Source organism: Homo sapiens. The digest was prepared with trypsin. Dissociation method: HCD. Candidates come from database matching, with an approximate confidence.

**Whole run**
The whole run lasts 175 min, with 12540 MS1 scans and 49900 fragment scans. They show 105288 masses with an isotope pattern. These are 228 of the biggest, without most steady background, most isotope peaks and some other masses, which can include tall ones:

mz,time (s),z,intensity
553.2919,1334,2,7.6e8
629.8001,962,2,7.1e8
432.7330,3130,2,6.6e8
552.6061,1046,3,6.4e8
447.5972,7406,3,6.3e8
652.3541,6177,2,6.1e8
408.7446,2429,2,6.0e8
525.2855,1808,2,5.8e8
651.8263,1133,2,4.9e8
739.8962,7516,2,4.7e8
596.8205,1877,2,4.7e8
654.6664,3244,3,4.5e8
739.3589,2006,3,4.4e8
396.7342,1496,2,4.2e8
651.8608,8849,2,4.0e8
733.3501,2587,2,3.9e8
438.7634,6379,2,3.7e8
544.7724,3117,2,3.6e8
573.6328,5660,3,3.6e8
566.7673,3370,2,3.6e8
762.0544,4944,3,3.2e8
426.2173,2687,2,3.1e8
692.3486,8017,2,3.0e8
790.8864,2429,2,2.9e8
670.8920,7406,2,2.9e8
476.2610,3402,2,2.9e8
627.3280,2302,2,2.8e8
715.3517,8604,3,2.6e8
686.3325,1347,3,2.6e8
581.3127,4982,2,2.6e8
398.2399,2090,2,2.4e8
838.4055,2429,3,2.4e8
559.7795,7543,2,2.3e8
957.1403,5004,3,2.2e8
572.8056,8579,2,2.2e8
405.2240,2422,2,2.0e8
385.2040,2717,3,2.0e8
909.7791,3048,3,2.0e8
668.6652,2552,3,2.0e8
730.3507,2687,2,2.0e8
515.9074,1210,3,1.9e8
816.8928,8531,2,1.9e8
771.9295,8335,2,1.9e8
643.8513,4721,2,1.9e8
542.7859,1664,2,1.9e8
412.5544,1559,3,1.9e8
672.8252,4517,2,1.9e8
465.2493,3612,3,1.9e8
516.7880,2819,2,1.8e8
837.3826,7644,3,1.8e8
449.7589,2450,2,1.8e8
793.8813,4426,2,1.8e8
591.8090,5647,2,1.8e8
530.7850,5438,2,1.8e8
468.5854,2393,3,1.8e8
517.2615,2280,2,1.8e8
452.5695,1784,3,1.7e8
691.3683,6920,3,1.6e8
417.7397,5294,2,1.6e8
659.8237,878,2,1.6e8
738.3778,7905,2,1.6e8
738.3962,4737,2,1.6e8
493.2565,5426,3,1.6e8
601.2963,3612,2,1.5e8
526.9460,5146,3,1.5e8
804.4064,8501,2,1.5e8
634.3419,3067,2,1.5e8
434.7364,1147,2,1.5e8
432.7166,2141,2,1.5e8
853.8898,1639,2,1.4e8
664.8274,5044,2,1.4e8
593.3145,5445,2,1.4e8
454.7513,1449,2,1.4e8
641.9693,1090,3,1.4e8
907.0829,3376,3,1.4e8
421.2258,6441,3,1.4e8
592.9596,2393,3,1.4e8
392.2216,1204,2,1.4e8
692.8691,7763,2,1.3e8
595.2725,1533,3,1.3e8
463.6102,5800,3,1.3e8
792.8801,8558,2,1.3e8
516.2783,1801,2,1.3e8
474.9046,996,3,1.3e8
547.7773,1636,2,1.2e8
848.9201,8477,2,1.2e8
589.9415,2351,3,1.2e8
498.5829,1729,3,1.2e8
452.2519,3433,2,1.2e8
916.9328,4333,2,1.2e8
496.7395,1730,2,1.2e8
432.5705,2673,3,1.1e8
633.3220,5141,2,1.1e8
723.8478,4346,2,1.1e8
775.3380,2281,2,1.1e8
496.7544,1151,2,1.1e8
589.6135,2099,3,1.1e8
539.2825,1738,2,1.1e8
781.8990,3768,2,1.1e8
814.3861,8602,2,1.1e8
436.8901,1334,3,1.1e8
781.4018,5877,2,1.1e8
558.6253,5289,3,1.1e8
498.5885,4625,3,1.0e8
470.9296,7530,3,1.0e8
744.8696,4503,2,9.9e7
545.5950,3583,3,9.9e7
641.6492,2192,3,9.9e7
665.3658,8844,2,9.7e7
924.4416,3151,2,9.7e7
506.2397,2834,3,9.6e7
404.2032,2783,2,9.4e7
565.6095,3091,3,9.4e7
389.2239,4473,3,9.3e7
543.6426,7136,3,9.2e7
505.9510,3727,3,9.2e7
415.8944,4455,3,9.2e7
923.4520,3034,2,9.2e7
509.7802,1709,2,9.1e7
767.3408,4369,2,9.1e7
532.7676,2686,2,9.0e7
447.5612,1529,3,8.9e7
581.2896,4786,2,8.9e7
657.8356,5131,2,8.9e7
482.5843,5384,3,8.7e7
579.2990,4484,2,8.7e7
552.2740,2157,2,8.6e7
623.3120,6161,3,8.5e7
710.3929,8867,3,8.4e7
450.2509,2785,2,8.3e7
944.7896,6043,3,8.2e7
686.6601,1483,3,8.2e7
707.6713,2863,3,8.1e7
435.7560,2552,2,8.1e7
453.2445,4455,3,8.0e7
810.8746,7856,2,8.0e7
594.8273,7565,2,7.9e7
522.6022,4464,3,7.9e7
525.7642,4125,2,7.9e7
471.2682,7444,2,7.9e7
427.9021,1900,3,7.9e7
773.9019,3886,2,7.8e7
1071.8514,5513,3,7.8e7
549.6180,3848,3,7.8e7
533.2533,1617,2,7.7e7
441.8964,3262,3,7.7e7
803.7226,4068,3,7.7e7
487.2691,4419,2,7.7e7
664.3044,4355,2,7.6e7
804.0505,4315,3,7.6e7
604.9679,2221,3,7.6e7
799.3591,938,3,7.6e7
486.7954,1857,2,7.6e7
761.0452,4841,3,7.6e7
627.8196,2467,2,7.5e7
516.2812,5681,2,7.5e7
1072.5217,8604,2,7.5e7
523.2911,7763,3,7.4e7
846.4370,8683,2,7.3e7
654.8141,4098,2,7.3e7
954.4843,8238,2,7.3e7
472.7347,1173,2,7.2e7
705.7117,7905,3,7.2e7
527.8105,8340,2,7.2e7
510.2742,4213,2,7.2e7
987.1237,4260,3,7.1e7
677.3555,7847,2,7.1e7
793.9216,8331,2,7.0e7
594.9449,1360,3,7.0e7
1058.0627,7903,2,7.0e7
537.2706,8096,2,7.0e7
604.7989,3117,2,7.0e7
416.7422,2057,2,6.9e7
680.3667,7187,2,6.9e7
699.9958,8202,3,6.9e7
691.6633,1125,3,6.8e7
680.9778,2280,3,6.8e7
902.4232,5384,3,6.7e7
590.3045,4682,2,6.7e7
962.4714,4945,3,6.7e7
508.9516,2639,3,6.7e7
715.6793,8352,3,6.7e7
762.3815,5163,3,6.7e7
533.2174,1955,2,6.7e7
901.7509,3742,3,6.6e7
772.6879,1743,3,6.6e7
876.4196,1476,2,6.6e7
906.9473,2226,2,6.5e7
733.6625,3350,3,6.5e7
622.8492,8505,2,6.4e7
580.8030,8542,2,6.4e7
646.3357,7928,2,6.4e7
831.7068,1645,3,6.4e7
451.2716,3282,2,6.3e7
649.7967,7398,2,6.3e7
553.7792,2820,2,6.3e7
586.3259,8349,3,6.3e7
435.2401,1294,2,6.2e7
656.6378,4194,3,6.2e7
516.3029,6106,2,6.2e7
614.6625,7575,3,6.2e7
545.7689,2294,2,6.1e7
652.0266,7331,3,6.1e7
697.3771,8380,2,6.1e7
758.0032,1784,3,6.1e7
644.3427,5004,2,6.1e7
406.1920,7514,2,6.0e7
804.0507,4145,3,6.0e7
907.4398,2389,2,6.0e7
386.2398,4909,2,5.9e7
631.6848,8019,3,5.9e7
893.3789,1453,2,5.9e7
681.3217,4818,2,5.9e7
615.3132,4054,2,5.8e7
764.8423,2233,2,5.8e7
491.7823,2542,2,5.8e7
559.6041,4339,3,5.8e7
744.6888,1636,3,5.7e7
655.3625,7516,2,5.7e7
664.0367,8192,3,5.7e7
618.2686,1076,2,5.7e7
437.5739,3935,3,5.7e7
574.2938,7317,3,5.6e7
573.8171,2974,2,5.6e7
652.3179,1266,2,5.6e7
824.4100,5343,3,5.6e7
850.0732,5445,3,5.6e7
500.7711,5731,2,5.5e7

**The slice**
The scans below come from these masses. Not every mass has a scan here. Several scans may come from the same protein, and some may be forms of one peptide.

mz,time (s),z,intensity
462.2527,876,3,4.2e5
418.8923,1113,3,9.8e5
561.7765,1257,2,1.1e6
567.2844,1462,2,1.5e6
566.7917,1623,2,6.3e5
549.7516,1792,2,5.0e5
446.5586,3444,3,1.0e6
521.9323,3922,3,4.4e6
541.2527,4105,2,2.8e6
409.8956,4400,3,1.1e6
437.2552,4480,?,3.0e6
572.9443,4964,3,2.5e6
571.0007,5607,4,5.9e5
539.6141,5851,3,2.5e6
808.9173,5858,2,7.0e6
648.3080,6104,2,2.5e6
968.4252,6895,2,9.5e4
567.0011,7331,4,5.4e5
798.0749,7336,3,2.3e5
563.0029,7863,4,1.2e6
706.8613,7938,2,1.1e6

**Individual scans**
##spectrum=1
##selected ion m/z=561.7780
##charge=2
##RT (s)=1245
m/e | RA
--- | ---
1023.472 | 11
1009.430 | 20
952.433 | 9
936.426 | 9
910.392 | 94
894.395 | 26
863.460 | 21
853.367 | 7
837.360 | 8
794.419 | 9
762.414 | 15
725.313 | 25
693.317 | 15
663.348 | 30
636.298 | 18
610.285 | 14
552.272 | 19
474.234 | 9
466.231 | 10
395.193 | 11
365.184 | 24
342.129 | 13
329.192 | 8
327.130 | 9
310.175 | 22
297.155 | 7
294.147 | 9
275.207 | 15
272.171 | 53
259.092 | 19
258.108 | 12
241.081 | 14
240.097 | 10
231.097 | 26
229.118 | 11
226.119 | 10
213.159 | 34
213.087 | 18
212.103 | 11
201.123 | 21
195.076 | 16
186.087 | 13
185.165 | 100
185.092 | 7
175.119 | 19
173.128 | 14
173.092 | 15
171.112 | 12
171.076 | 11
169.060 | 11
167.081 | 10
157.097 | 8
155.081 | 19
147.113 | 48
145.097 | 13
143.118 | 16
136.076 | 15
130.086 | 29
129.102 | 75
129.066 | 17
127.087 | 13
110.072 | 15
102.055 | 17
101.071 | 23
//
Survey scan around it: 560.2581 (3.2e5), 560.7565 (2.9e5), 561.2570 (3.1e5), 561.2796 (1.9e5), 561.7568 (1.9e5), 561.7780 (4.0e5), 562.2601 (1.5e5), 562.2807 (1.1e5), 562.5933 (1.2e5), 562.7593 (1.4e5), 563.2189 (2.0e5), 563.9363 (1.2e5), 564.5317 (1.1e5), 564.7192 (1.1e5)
Ions assigned: 147.113 [y1]; 365.184 [y3]; 466.231 [y4]; 610.285 [y6]; 725.313 [y7]; 853.367 [y8]; 910.392 [y9]; 213.159 [b2]; 129.102 [y1-H2O]; 130.086 [y1-NH3]; 185.165 [a2]; 101.071 [imm Q]
Candidate: IVGQN[Deamidated]SGTSMK
Est. probability: 98%
Other contenders: -

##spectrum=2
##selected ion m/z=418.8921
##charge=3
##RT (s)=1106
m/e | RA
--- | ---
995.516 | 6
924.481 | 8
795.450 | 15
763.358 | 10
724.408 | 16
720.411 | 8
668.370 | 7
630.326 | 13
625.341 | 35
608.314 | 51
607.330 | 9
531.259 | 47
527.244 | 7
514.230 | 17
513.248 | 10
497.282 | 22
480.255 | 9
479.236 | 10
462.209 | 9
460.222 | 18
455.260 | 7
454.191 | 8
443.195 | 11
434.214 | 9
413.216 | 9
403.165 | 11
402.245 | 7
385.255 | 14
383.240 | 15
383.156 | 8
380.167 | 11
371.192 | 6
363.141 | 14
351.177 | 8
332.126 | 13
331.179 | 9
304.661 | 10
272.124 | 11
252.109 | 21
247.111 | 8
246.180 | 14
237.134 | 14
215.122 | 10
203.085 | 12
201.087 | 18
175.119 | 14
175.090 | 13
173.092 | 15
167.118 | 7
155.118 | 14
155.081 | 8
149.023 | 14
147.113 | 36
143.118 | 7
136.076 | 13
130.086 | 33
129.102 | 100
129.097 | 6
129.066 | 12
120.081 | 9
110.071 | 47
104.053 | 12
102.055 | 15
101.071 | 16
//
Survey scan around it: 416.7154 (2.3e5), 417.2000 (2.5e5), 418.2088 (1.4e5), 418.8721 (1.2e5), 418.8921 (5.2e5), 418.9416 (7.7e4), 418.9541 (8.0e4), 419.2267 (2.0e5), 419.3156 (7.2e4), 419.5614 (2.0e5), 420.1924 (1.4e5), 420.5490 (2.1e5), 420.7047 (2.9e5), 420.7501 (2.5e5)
Ions assigned: 147.113 [y1]; 246.180 [y2]; 383.240 [y3]; 497.282 [y4]; 625.341 [y5]; 724.408 [y6]; 795.450 [y7]; 924.481 [y8]; 995.516 [y9]; 331.179 [b3]; 460.222 [b4]; 531.259 [b5]; 630.326 [b6]; 129.102 [y1-H2O]; 130.086 [y1-NH3]; 480.255 [y4-NH3]; 608.314 [y5-NH3]; 304.661 [y5-NH3(2+)]; 443.195 [b4-NH3]; 513.248 [b5-H2O]; 514.230 [b5-NH3]; 413.216 [parent-NH3(3+)]; 173.092 [internal-AE-CO]; 175.090 [internal-MA-CO]; 201.087 [internal-AE]; 203.085 [internal-MA]; 237.134 [internal-HV]; 252.109 [internal-NH]; 272.124 [internal-AEA]; 332.126 [internal-MAE]; 351.177 [internal-NHV]; 371.192 [internal-AEAV]; 380.167 [internal-QNH]; 403.165 [internal-MAEA]; 479.236 [internal-VQNH]; 101.071 [imm Q]; 102.055 [imm E]; 104.053 [imm M]; 110.071 [imm H]
Candidate: KMAEAVQNHVK
Est. probability: 99%
Other contenders: -

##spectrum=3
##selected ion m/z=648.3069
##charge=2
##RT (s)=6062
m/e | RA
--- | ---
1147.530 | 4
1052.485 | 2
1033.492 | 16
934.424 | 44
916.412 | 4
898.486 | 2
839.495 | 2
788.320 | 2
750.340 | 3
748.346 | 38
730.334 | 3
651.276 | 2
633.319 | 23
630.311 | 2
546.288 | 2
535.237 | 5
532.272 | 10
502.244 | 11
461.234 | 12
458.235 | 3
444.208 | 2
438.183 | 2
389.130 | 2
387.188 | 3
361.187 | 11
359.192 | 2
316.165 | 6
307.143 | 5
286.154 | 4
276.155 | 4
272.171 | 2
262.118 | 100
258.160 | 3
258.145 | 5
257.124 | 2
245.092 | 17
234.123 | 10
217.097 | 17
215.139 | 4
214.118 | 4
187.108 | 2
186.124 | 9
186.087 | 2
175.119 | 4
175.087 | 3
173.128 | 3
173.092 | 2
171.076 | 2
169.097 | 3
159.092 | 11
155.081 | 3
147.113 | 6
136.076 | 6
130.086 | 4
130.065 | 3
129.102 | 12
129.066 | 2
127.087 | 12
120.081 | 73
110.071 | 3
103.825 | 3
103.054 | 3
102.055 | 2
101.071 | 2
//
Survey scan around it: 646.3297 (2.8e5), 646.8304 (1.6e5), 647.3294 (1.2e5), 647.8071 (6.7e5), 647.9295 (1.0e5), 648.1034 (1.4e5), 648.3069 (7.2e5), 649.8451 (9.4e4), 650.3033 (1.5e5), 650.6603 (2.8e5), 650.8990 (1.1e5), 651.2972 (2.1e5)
Ions assigned: none
Candidate: none found

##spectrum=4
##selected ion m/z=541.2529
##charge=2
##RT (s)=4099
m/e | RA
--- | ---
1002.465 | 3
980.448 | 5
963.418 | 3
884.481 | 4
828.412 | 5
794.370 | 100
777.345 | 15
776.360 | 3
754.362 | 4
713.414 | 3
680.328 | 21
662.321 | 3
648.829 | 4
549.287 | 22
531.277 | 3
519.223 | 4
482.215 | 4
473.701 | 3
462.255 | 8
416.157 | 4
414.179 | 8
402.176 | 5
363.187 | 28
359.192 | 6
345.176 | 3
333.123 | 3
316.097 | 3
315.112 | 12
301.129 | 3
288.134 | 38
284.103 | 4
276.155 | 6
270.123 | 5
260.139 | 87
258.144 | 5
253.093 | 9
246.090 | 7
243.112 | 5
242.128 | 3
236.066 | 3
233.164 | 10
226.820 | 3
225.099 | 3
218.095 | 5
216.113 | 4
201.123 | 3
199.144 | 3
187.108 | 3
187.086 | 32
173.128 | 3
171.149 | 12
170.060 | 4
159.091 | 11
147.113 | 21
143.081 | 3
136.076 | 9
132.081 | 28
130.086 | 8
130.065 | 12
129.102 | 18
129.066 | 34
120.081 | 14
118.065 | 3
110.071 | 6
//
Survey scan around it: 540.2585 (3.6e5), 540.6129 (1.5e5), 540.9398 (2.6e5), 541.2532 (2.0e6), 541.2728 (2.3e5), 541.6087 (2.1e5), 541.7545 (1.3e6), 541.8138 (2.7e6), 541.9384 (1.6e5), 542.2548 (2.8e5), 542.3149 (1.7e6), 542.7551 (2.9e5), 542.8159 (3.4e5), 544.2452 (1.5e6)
Ions assigned: 147.113 [y1]; 276.155 [y2]; 363.187 [y3]; 462.255 [y4]; 549.287 [y5]; 680.328 [y6]; 794.370 [y7]; 980.448 [y8]; 288.134 [b2]; 402.176 [b3]; 129.102 [y1-H2O]; 130.086 [y1-NH3]; 258.144 [y2-H2O]; 345.176 [y3-H2O]; 531.277 [y5-H2O]; 662.321 [y6-H2O]; 776.360 [y7-H2O]; 777.345 [y7-NH3]; 963.418 [y8-NH3]; 482.215 [y8-NH3(2+)]; 270.123 [b2-H2O]; 260.139 [a2]; 187.108 [internal-SV]; 218.095 [internal-NM-CO]; 246.090 [internal-NM]; 301.129 [internal-WN]; 315.112 [internal-NMS-H2O]; 333.123 [internal-NMS]; 159.091 [imm W]
Candidate: TWNMSVSEK
Est. probability: 99%
Other contenders: -

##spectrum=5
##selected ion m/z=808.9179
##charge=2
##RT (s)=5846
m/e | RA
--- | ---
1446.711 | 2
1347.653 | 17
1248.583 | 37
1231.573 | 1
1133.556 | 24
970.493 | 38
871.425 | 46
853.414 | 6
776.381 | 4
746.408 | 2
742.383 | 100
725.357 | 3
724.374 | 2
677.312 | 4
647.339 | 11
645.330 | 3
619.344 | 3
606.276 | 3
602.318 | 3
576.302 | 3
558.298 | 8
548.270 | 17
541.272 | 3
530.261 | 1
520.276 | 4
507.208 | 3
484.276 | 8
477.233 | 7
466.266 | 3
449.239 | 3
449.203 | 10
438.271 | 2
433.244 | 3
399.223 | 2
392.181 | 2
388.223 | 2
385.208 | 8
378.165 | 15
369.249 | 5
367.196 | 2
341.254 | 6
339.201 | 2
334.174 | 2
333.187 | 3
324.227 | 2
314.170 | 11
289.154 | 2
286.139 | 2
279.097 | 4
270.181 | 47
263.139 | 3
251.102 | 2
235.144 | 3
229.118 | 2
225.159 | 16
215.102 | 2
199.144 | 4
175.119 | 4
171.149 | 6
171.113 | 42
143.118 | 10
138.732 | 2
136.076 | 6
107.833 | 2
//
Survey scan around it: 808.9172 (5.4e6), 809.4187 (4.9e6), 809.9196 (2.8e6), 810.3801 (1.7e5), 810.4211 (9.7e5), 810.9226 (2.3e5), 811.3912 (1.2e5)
Ions assigned: 175.119 [y1]; 333.187 [y3]; 558.298 [y5]; 645.330 [y6]; 742.383 [y7]; 871.425 [y8]; 970.493 [y9]; 1133.556 [y10]; 1248.583 [y11]; 1347.653 [y12]; 1446.711 [y13]; 171.113 [b2]; 270.181 [b3]; 369.249 [b4]; 484.276 [b5]; 647.339 [b6]; 746.408 [b7]; 541.272 [y5-NH3]; 724.374 [y7-H2O]; 725.357 [y7-NH3]; 853.414 [y8-H2O]; 477.233 [y9-NH3(2+)]; 466.266 [b5-H2O]; 143.118 [a2]; 341.254 [a4]; 619.344 [a6]; 171.149 [internal-VV-CO]; 199.144 [internal-VV]; 215.102 [internal-VD]; 229.118 [internal-VE]; 235.144 [internal-YV-CO]; 251.102 [internal-DY-CO]; 263.139 [internal-YV]; 279.097 [internal-DY]; 314.170 [internal-VVD]; 378.165 [internal-VDY]; 385.208 [internal-AVVD]; 392.181 [internal-YVE]; 507.208 [internal-DYVE]; 136.076 [imm Y]
Candidate: VAVVDYVEPSPQGTR
Est. probability: 99%
Other contenders: -

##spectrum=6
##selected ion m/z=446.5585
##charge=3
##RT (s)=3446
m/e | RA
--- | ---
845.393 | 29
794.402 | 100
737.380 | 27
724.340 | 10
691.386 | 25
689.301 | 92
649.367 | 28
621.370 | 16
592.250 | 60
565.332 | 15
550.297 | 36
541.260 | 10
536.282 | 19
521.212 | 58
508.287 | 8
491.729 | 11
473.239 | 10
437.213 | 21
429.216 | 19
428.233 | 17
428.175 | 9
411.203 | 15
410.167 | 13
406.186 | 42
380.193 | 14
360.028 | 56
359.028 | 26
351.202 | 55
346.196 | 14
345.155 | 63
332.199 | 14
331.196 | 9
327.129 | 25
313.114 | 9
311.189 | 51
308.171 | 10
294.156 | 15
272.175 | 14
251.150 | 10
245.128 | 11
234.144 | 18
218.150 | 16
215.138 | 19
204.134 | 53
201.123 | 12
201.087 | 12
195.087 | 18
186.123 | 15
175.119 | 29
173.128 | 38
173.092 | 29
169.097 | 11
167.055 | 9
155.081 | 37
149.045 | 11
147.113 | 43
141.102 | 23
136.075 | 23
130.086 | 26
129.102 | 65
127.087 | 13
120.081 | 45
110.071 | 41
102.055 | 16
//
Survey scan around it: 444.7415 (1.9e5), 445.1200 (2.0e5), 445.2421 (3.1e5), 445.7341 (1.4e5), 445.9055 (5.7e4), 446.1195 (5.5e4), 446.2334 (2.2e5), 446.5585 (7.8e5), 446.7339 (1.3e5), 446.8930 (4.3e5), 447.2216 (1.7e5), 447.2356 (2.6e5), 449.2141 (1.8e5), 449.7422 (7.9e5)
Ions assigned: 175.119 [y1]; 406.186 [y3]; 521.212 [y4]; 592.250 [y5]; 689.301 [y6]; 345.155 [y6(2+)]; 845.393 [y8]; 491.729 [y9(2+)]; 550.297 [b5]; 649.367 [b6]; 215.138 [a2]; 621.370 [a6]; 294.156 [internal-HGV]; 308.171 [internal-IHG]; 380.193 [internal-EIH]; 437.213 [internal-EIHG]; 102.055 [imm E]; 110.071 [imm H]
Candidate: IEIHGVPADC[Carbamidomethyl]AR
Est. probability: 99%
Other contenders: -

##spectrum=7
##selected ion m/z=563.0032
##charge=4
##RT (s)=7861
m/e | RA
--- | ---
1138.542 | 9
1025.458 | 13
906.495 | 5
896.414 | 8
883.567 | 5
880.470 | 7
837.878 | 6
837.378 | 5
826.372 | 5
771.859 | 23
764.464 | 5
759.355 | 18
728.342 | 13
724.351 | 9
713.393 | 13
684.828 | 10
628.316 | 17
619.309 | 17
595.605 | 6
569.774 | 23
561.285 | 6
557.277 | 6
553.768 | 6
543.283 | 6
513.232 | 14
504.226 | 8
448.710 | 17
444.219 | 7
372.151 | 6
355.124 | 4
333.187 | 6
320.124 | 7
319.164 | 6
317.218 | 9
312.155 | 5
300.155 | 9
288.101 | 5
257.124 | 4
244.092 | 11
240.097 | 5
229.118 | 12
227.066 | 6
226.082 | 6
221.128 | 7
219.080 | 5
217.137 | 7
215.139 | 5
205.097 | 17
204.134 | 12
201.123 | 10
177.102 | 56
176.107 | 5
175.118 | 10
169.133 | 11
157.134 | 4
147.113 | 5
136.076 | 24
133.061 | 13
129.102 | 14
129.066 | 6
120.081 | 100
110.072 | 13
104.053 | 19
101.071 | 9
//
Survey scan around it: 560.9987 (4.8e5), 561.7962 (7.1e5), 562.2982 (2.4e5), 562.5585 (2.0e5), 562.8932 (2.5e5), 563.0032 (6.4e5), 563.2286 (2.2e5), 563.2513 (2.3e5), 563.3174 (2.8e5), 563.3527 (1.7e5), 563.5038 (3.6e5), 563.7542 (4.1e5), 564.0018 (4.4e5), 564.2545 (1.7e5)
Ions assigned: 175.118 [y1]; 333.187 [y3]; 557.277 [y5]; 628.316 [y6]; 759.355 [y7]; 896.414 [y8]; 448.710 [y8(2+)]; 1025.458 [y9]; 513.232 [y9(2+)]; 1138.542 [y10]; 569.774 [y10(2+)]; 619.309 [y11(2+)]; 684.828 [y12(2+)]; 728.342 [y13(2+)]; 771.859 [y14(2+)]; 837.378 [y15(2+)]; 205.097 [b2]; 320.124 [b3]; 504.226 [y9-H2O(2+)]; 177.102 [a2]; 219.080 [internal-MS]; 244.092 [internal-DQ]; 257.124 [internal-QQ]; 372.151 [internal-DQQ]; 101.071 [imm Q]; 104.053 [imm M]; 110.072 [imm H]; 120.081 [imm F]; 837.878 [y15(2+) iso1]
Candidate: GFDQQMSSMVIEHMASHGTR
Est. probability: 99%
Other contenders: -

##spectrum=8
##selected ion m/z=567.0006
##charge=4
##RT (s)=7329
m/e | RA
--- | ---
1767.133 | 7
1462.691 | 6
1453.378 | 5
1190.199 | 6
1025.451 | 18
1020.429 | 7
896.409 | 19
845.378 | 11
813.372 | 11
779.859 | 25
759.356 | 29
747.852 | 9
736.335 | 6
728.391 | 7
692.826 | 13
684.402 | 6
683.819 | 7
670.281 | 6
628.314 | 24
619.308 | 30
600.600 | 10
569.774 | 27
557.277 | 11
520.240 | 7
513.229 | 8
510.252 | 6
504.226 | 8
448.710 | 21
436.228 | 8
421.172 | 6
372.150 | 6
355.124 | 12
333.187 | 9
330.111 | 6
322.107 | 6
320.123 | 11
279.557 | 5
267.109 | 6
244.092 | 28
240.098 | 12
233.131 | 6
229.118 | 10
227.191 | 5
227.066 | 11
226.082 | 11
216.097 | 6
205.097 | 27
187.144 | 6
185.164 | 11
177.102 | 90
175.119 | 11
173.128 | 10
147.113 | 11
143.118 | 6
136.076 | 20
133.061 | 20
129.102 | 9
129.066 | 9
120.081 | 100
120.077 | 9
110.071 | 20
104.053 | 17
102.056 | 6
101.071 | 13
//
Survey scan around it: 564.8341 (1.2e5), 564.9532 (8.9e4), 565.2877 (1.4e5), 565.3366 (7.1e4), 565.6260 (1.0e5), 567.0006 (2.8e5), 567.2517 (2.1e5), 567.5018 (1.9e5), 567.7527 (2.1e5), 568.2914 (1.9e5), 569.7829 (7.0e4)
Compared with scan 7, the neutral mass is about 15.99 Da heavier. The peaks in common include scan 7's y6, y7, y8, y8(2+), y9, y9(2+), y10(2+) and y11(2+). Shifted by that mass, divided by the ion's charge: that scan's y12(2+) to 692.826, y13(2+) to 736.335, y14(2+) to 779.859, y15(2+) to 845.378.
Ions assigned: 175.119 [y1]; 333.187 [y3]; 557.277 [y5]; 628.314 [y6]; 759.356 [y7]; 896.409 [y8]; 448.710 [y8(2+)]; 1025.451 [y9]; 513.229 [y9(2+)]; 569.774 [y10(2+)]; 619.308 [y11(2+)]; 692.826 [y12(2+)]; 736.335 [y13(2+)]; 779.859 [y14(2+)]; 520.240 [y14(3+)]; 845.378 [y15(2+)]; 205.097 [b2]; 320.123 [b3]; 504.226 [y9-H2O(2+)]; 683.819 [y12-H2O(2+)]; 813.372 [y15-CH4SO(2+)]; 177.102 [a2]; 216.097 [internal-DQ-CO]; 244.092 [internal-DQ]; 267.109 [internal-EH]; 322.107 [internal-SSM[Oxidation]]; 372.150 [internal-DQQ]; 421.172 [internal-SSM[Oxidation]V]; 101.071 [imm Q]; 102.056 [imm E]; 104.053 [imm M]; 110.071 [imm H]; 120.081 [imm F]
Candidate: GFDQQMSSM[Oxidation]VIEHMASHGTR
Est. probability: 99%
Other contenders: -

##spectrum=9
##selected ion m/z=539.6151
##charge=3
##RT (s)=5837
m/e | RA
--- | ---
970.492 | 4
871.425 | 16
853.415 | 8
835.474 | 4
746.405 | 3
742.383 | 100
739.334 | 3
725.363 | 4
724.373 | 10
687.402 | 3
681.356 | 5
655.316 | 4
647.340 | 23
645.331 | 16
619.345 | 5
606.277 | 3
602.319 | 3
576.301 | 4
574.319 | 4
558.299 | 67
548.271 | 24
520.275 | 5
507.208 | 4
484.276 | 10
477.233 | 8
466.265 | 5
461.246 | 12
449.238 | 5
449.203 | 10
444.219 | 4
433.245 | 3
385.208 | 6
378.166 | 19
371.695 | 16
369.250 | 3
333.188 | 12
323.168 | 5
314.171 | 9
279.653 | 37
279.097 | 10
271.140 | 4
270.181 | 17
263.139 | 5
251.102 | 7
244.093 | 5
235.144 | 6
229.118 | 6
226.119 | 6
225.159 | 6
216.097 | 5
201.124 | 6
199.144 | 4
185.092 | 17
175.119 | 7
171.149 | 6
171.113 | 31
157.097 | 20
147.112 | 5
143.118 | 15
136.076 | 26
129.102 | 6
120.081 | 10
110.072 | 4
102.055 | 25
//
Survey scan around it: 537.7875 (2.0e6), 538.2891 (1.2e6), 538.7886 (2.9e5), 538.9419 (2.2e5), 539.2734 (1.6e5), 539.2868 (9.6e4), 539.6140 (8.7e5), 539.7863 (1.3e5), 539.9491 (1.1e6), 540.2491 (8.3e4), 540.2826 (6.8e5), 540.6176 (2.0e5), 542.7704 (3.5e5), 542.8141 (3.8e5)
The same neutral mass as scan 5, at another charge and at about the same time. The peaks in common include scan 5's b7, y1, y3, y5, y6, y7, y8 and y9.
Ions assigned: 175.119 [y1]; 333.188 [y3]; 461.246 [y4]; 558.299 [y5]; 279.653 [y5(2+)]; 645.331 [y6]; 323.168 [y6(2+)]; 742.383 [y7]; 371.695 [y7(2+)]; 871.425 [y8]; 970.492 [y9]; 171.113 [b2]; 270.181 [b3]; 369.250 [b4]; 484.276 [b5]; 647.340 [b6]; 746.405 [b7]; 444.219 [y4-NH3]; 271.140 [y5-NH3(2+)]; 724.373 [y7-H2O]; 725.363 [y7-NH3]; 853.415 [y8-H2O]; 477.233 [y9-NH3(2+)]; 466.265 [b5-H2O]; 143.118 [a2]; 619.345 [a6]; 157.097 [internal-PS-CO]; 171.149 [internal-VV-CO]; 185.092 [internal-PS]; 199.144 [internal-VV]; 201.124 [internal-VE-CO]; 226.119 [internal-PQ]; 229.118 [internal-VE]; 235.144 [internal-YV-CO]; 251.102 [internal-DY-CO]; 263.139 [internal-YV]; 279.097 [internal-DY]; 314.171 [internal-VVD]; 378.166 [internal-VDY]; 385.208 [internal-AVVD]; 507.208 [internal-DYVE]; 102.055 [imm E]; 136.076 [imm Y]
Candidate: VAVVDYVEPSPQGTR
Est. probability: 99%
Other contenders: -

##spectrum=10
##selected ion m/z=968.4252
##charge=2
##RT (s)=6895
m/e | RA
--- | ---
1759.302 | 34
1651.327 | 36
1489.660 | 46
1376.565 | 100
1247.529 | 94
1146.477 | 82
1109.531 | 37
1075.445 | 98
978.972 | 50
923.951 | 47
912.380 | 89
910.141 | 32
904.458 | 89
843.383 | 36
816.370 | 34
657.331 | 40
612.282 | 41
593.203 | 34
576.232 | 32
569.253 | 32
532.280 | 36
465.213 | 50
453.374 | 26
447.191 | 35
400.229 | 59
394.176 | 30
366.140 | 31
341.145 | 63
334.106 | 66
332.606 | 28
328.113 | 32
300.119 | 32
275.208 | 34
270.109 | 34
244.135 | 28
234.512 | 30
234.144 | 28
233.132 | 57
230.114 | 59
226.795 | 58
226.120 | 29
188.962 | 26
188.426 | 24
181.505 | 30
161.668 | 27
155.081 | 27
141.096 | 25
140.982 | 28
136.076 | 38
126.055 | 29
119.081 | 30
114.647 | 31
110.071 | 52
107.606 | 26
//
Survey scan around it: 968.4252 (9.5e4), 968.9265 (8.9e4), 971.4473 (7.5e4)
Ions assigned: 234.144 [y2]; 394.176 [y3]; 465.213 [y4]; 612.282 [y5]; 912.380 [y8]; 1075.445 [y9]; 1146.477 [y10]; 1247.529 [y11]; 1376.565 [y12]; 1489.660 [y13]; 447.191 [b4]; 843.383 [b8-H2O]; 334.106 [internal-GEM[Oxidation]]; 136.076 [imm Y]
Candidate: LGEM[Oxidation]IETAYGENFAC[Carbamidomethyl]SK
Est. probability: 99%
Other contenders: -

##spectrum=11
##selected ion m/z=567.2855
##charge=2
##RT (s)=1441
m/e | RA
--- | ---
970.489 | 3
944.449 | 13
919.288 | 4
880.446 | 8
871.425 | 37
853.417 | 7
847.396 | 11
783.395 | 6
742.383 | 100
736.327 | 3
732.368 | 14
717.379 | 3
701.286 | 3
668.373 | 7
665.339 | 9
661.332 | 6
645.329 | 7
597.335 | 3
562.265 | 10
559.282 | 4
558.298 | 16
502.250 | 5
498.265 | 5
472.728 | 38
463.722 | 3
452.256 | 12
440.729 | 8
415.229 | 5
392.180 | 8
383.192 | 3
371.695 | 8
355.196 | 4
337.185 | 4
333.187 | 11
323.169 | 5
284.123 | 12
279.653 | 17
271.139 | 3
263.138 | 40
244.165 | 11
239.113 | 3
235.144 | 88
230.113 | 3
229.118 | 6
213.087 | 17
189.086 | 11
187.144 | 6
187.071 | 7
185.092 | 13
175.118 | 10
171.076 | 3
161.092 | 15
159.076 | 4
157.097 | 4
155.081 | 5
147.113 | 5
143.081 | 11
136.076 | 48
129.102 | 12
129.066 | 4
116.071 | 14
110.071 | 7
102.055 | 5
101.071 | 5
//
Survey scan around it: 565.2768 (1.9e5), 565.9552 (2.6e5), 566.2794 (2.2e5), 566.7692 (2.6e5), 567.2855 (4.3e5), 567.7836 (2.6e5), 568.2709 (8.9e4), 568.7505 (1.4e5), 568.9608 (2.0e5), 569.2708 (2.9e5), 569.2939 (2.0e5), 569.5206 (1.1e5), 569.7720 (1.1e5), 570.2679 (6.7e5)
Relative to scan 5, the neutral mass is about 483.26 Da lighter. Recurring here: that scan's y1, y3, y5, y6, y7, y8 and y9. Shifted by that mass: that scan's b7 to 263.138 (b2 here).
Ions assigned: 175.118 [y1]; 333.187 [y3]; 558.298 [y5]; 279.653 [y5(2+)]; 645.329 [y6]; 323.169 [y6(2+)]; 742.383 [y7]; 371.695 [y7(2+)]; 871.425 [y8]; 970.489 [y9]; 263.138 [b2]; 392.180 [b3]; 271.139 [y5-NH3(2+)]; 853.417 [y8-H2O]; 235.144 [a2]; 157.097 [internal-PS-CO]; 159.076 [internal-GT]; 185.092 [internal-PS]; 229.118 [internal-VE]; 101.071 [imm Q]; 102.055 [imm E]; 136.076 [imm Y]
Candidate: YVEPSPQGTR
Est. probability: 90%
Other contenders: -

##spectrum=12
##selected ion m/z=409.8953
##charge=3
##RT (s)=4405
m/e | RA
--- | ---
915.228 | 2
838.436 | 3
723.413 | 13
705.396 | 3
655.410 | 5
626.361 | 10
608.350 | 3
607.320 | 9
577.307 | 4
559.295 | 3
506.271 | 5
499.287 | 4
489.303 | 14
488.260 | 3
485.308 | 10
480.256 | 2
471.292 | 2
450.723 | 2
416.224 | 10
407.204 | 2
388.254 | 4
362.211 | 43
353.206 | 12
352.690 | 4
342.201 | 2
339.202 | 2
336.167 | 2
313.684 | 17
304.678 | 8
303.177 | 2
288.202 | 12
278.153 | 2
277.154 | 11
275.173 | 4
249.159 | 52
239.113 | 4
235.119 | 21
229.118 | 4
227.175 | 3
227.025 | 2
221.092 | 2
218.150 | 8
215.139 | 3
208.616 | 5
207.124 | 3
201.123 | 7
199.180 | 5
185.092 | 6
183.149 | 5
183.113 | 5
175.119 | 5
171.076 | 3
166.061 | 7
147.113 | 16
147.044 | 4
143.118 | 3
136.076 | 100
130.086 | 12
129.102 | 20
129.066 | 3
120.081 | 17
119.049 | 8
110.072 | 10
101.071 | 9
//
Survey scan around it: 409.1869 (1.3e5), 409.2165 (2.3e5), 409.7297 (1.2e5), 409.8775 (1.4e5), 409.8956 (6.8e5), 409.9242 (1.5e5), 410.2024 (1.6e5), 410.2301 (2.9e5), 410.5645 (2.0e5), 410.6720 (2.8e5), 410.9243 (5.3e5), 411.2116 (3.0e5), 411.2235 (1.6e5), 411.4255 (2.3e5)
Ions assigned: 147.113 [y1]; 218.150 [y2]; 388.254 [y4]; 489.303 [y5]; 626.361 [y6]; 313.684 [y6(2+)]; 723.413 [y7]; 362.211 [y7(2+)]; 838.436 [y8]; 277.154 [b2]; 129.102 [y1-H2O]; 130.086 [y1-NH3]; 201.123 [y2-NH3]; 471.292 [y5-H2O]; 608.350 [y6-H2O]; 304.678 [y6-H2O(2+)]; 705.396 [y7-H2O]; 353.206 [y7-H2O(2+)]; 249.159 [a2]; 199.180 [internal-IL-CO]; 207.124 [internal-PH-CO]; 227.175 [internal-IL]; 229.118 [internal-LD]; 235.119 [internal-PH]; 239.113 [internal-HT]; 336.167 [internal-PHT]; 342.201 [internal-ILD]; 407.204 [internal-PHTA]; 506.271 [internal-PHTAV]; 577.307 [internal-PHTAVA]; 110.072 [imm H]; 136.076 [imm Y]
Candidate: YILDPHTAVAK
Est. probability: 99%
Other contenders: -

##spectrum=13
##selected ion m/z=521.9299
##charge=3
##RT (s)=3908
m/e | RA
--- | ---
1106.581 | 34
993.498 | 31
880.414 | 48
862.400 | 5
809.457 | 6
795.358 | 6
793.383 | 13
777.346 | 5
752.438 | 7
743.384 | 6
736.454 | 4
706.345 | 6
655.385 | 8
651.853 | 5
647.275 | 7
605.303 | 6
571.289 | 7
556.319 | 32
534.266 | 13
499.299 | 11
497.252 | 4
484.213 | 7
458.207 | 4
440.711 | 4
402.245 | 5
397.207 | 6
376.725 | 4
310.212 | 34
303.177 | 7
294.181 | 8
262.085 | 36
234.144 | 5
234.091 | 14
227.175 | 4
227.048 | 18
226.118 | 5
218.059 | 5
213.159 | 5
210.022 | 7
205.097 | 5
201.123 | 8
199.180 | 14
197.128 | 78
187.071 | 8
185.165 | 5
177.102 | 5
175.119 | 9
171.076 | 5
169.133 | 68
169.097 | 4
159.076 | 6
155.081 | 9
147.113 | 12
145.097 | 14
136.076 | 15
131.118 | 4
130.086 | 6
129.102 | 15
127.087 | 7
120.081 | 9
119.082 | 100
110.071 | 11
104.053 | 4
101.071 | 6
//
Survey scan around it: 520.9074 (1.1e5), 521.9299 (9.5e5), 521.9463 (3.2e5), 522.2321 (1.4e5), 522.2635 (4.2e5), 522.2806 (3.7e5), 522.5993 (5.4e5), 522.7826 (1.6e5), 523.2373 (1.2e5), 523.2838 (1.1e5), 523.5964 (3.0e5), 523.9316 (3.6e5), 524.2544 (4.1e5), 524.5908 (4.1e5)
Ions assigned: 147.113 [y1]; 234.144 [y2]; 397.207 [y3]; 534.266 [y4]; 605.303 [y5]; 706.345 [y6]; 793.383 [y7]; 880.414 [y8]; 440.711 [y8(2+)]; 993.498 [y9]; 497.252 [y9(2+)]; 1106.581 [y10]; 651.853 [y12(2+)]; 262.085 [b2]; 458.207 [b4]; 571.289 [b5]; 129.102 [y1-H2O]; 130.086 [y1-NH3]; 862.400 [y8-H2O]; 234.091 [a2]; 310.212 [internal-PVI]; 110.071 [imm H]; 136.076 [imm Y]
Candidate: TC[Carbamidomethyl]PVIISSTAHYSK
Est. probability: 90%
Other contenders: -

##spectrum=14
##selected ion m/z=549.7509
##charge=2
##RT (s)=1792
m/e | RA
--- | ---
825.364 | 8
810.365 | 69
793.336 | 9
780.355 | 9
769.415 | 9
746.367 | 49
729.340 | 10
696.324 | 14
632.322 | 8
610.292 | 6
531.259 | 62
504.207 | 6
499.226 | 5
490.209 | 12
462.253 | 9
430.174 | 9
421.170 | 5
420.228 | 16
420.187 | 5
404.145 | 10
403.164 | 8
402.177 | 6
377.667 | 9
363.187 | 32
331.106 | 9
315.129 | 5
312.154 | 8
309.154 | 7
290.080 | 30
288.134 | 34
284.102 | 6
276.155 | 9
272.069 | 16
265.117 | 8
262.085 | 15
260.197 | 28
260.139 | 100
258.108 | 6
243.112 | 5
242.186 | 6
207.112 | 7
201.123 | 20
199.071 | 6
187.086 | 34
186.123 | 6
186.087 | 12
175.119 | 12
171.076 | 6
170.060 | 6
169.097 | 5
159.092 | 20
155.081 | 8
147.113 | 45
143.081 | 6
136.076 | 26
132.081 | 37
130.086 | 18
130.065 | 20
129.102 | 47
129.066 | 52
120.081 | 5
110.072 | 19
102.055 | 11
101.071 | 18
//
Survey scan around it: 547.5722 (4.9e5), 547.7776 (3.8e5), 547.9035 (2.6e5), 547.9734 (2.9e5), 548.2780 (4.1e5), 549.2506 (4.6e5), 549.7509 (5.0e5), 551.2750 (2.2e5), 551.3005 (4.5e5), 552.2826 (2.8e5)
Ions assigned: 147.113 [y1]; 276.155 [y2]; 363.187 [y3]; 462.253 [y4]; 696.324 [y6]; 810.365 [y7]; 288.134 [b2]; 402.177 [b3]; 129.102 [y1-H2O]; 130.086 [y1-NH3]; 632.322 [y6-CH4SO]; 746.367 [y7-CH4SO]; 793.336 [y7-NH3]; 490.209 [y8-NH3(2+)]; 260.139 [a2]; 102.055 [imm E]; 159.092 [imm W]
Candidate: TWNM[Oxidation]SVSEK with an M+1 precursor
Est. probability: 99%
Other contenders: -

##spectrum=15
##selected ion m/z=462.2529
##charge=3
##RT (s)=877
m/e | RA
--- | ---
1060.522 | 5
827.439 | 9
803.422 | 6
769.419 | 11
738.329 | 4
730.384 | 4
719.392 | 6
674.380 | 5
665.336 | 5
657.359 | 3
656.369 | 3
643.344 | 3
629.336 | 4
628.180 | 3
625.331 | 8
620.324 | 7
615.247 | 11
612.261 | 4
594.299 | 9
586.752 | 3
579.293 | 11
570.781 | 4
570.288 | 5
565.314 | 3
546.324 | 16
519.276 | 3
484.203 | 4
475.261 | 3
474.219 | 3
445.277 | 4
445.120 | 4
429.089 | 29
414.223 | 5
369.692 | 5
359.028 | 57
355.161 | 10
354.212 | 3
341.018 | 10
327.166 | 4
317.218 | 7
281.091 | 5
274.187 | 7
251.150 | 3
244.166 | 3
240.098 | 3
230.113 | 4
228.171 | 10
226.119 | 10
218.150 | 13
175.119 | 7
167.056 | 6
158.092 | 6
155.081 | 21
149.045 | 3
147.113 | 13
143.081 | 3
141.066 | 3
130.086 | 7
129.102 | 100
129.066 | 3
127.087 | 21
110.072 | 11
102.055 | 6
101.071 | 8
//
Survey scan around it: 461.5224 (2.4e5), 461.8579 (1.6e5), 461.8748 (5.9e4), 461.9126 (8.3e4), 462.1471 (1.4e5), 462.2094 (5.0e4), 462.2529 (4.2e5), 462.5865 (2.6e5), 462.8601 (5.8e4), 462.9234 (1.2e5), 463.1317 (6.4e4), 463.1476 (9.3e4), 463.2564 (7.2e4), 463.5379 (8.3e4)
Ions assigned: 147.113 [y1]; 218.150 [y2]; 317.218 [y3]; 445.277 [y4]; 546.324 [y5]; 674.380 [y6]; 803.422 [y7]; 1060.522 [y10]; 579.293 [y11(2+)]; 643.344 [y12(2+)]; 228.171 [b2]; 129.102 [y1-H2O]; 130.086 [y1-NH3]; 656.369 [y6-H2O]; 657.359 [y6-NH3]; 570.288 [y11-H2O(2+)]; 570.781 [y11-NH3(2+)]; 101.071 [imm Q]; 102.055 [imm E]
Candidate: VKPGAEEQTQVAK
Est. probability: 99%
Other contenders: -

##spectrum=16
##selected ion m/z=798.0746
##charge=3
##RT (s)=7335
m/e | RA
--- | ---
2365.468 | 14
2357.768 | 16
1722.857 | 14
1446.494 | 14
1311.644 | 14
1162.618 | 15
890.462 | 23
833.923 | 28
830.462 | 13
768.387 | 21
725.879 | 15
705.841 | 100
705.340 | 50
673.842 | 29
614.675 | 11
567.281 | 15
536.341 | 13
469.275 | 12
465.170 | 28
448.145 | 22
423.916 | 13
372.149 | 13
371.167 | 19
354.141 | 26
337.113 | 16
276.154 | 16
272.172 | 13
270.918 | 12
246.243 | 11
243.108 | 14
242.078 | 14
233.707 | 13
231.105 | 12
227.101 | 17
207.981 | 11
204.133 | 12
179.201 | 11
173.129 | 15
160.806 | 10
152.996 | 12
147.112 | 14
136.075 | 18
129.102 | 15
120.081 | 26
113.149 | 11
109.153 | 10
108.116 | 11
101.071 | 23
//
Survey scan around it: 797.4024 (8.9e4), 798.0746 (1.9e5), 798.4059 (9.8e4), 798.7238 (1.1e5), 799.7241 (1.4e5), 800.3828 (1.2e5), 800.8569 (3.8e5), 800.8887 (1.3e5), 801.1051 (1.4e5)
Ions assigned: 147.112 [y1]; 276.154 [y2]; 830.462 [y7]; 1311.644 [y11]; 833.923 [y14(2+)]; 890.462 [y15(2+)]; 372.149 [b3]; 129.102 [y1-H2O]; 768.387 [y13-NH3(2+)]; 354.141 [b3-H2O]; 101.071 [imm Q]
Candidate: ENQQIINQIQESHAEIIQEK
Est. probability: 90%
Other contenders: -

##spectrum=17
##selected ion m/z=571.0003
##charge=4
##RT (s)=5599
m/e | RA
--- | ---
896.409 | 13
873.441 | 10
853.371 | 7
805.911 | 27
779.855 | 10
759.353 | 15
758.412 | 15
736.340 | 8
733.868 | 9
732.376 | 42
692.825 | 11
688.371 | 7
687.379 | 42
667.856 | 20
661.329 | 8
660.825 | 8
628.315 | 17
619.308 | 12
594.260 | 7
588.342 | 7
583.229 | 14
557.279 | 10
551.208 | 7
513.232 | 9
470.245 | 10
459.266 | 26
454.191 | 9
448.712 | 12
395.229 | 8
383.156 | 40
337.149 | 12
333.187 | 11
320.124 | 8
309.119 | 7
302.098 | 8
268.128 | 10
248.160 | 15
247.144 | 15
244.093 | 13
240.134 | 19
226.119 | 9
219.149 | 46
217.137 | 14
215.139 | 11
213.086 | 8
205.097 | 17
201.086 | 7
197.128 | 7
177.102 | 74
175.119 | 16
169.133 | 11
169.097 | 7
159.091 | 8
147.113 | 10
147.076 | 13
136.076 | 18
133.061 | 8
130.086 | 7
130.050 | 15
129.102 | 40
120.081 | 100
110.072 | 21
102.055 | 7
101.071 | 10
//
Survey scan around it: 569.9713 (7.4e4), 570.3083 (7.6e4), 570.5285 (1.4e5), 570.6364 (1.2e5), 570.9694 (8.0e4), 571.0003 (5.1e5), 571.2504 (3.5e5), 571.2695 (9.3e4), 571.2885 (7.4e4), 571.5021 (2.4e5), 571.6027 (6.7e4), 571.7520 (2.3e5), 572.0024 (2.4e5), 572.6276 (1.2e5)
Against scan 8, the neutral mass is about 16.00 Da heavier. Shared peaks include that scan's y7, y8, y8(2+), y9(2+), y11(2+), y12(2+), y13(2+) and y14(2+). Moved by the same mass, divided by the ion's charge: that scan's y15(2+) to 853.371.
Ions assigned: 175.119 [y1]; 333.187 [y3]; 470.245 [y4]; 557.279 [y5]; 628.315 [y6]; 759.353 [y7]; 896.409 [y8]; 448.712 [y8(2+)]; 513.232 [y9(2+)]; 619.308 [y11(2+)]; 692.825 [y12(2+)]; 736.340 [y13(2+)]; 779.855 [y14(2+)]; 853.371 [y15(2+)]; 205.097 [b2]; 320.124 [b3]; 660.825 [y12-CH4SO(2+)]; 177.102 [a2]; 101.071 [imm Q]; 102.055 [imm E]; 110.072 [imm H]; 120.081 [imm F]; 661.329 [y12-CH4SO(2+) iso1]
Candidate: GFDQQM[Oxidation]SSM[Oxidation]VIEHMASHGTR
Est. probability: 99%
Other contenders: -

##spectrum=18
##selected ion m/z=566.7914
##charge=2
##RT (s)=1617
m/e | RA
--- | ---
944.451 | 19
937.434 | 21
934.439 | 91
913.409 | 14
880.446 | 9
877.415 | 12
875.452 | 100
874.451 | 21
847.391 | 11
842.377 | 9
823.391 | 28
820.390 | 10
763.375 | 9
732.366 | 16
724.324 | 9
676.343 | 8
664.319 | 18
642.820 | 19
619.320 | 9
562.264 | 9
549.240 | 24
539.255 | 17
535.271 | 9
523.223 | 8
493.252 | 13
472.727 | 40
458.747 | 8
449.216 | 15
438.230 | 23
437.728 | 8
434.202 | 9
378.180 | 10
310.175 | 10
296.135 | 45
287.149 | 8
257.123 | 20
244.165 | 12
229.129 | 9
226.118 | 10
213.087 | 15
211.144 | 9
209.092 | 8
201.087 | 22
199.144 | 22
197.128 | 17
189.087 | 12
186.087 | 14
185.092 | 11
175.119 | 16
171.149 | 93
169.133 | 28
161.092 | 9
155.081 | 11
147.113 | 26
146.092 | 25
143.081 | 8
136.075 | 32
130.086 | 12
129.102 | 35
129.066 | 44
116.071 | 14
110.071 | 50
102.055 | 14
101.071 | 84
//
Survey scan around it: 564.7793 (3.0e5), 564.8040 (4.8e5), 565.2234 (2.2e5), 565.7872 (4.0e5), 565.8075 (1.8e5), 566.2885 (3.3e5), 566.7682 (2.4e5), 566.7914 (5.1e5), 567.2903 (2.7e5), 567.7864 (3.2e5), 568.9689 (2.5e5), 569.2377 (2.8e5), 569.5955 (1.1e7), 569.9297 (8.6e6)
Ions assigned: 147.113 [y1]; 378.180 [y3]; 449.216 [y4]; 619.320 [y6]; 676.343 [y7]; 763.375 [y8]; 820.390 [y9]; 877.415 [y10]; 934.439 [y11]; 199.144 [b2]; 129.102 [y1-H2O]; 130.086 [y1-NH3]; 171.149 [a2]
Candidate: VVGGGSGGLAC[Carbamidomethyl]AK
Est. probability: 99%
Other contenders: -

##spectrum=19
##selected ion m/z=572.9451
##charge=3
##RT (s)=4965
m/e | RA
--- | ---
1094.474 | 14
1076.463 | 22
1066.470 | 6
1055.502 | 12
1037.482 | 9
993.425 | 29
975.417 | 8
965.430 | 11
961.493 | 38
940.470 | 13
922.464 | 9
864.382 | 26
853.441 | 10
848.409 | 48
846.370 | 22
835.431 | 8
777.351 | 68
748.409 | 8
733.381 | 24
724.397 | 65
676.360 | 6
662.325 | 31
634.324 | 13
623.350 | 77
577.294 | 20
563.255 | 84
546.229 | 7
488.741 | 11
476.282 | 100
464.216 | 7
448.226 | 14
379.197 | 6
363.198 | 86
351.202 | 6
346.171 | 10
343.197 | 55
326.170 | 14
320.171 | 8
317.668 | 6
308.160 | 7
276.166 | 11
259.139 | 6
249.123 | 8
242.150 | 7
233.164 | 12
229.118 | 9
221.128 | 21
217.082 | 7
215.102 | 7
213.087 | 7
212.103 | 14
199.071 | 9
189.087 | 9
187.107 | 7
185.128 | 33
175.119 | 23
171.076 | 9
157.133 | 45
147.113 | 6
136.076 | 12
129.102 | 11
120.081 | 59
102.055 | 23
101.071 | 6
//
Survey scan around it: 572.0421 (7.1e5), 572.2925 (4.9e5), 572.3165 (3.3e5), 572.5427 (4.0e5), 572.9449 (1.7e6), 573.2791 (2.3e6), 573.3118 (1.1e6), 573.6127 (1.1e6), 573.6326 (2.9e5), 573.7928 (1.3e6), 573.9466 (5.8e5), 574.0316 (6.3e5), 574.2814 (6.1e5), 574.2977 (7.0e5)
Ions assigned: 175.119 [y1]; 276.166 [y2]; 363.198 [y3]; 476.282 [y4]; 623.350 [y5]; 724.397 [y6]; 853.441 [y7]; 940.470 [y8]; 1055.502 [y9]; 320.171 [b2]; 448.226 [b3]; 563.255 [b4]; 662.325 [b5]; 777.351 [b6]; 864.382 [b7]; 993.425 [b8]; 1094.474 [b9]; 259.139 [y2-NH3]; 346.171 [y3-NH3]; 835.431 [y7-H2O]; 922.464 [y8-H2O]; 1037.482 [y9-H2O]; 546.229 [b4-NH3]; 846.370 [b7-H2O]; 975.417 [b8-H2O]; 1076.463 [b9-H2O]; 965.430 [a8]; 171.076 [internal-ST-H2O]; 187.107 [internal-DV-CO]; 189.087 [internal-ST]; 199.071 [internal-SE-H2O]; 215.102 [internal-DV]; 217.082 [internal-SE]; 221.128 [internal-TF-CO]; 249.123 [internal-TF]; 101.071 [imm Q]; 102.055 [imm E]; 120.081 [imm F]; 136.076 [imm Y]
Candidate: RYQDVDSETFISTR
Est. probability: 99%
Other contenders: -
Probably co-isolated: AIIDGVESVSR/2 at m/z 573.31, with 185.128 [b2]; 577.294 [y5]; 676.360 [y6]; 733.381 [y7]; 848.409 [y8]; 961.493 [y9]

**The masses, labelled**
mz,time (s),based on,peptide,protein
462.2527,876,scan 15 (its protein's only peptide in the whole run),VKPGAEEQTQVAK,SCYL1 (rests on one peptide)
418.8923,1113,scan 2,KMAEAVQNHVK,TXNRD2
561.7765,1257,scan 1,IVGQN[Deamidated]SGTSMK,THNSL1
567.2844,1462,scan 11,YVEPSPQGTR,TXNRD2
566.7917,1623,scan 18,VVGGGSGGLAC[Carbamidomethyl]AK,TXNRD2
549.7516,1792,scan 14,TWNM[Oxidation]SVSEK with an M+1 precursor,THNSL1
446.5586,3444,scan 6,IEIHGVPADC[Carbamidomethyl]AR,PLCD3
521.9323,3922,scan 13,TC[Carbamidomethyl]PVIISSTAHYSK,THNSL1
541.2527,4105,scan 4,TWNMSVSEK,THNSL1
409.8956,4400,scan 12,YILDPHTAVAK,THNSL1
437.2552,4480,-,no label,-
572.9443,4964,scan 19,RYQDVDSETFISTR,THNSL1
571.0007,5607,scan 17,GFDQQM[Oxidation]SSM[Oxidation]VIEHMASHGTR,TXNRD2
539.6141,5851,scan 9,VAVVDYVEPSPQGTR,TXNRD2
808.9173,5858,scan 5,VAVVDYVEPSPQGTR,TXNRD2
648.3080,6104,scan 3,no label,-
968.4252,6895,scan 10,LGEM[Oxidation]IETAYGENFAC[Carbamidomethyl]SK,THNSL1
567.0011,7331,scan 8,GFDQQMSSM[Oxidation]VIEHMASHGTR,TXNRD2
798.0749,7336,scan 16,ENQQIINQIQESHAEIIQEK,RB1CC1
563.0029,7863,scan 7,GFDQQMSSMVIEHMASHGTR,TXNRD2
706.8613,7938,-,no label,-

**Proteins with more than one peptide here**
- Scans 1, 4, 10, 12, 13, 14 and 19: 6 peptides of Threonine synthase-like 1 (THNSL1, Q8IYQ7). These scans cover residues 94-102, 173-183, 222-235, 310-326, 637-647 and 657-670 of its 743 residues.
- Scans 2, 5, 7, 8, 9, 11, 17 and 18: 5 peptides of Thioredoxin reductase 2, mitochondrial (TXNRD2, Q9NNW7). These scans cover residues 44-56, 65-79, 127-137 and 255-274 of its 524 residues.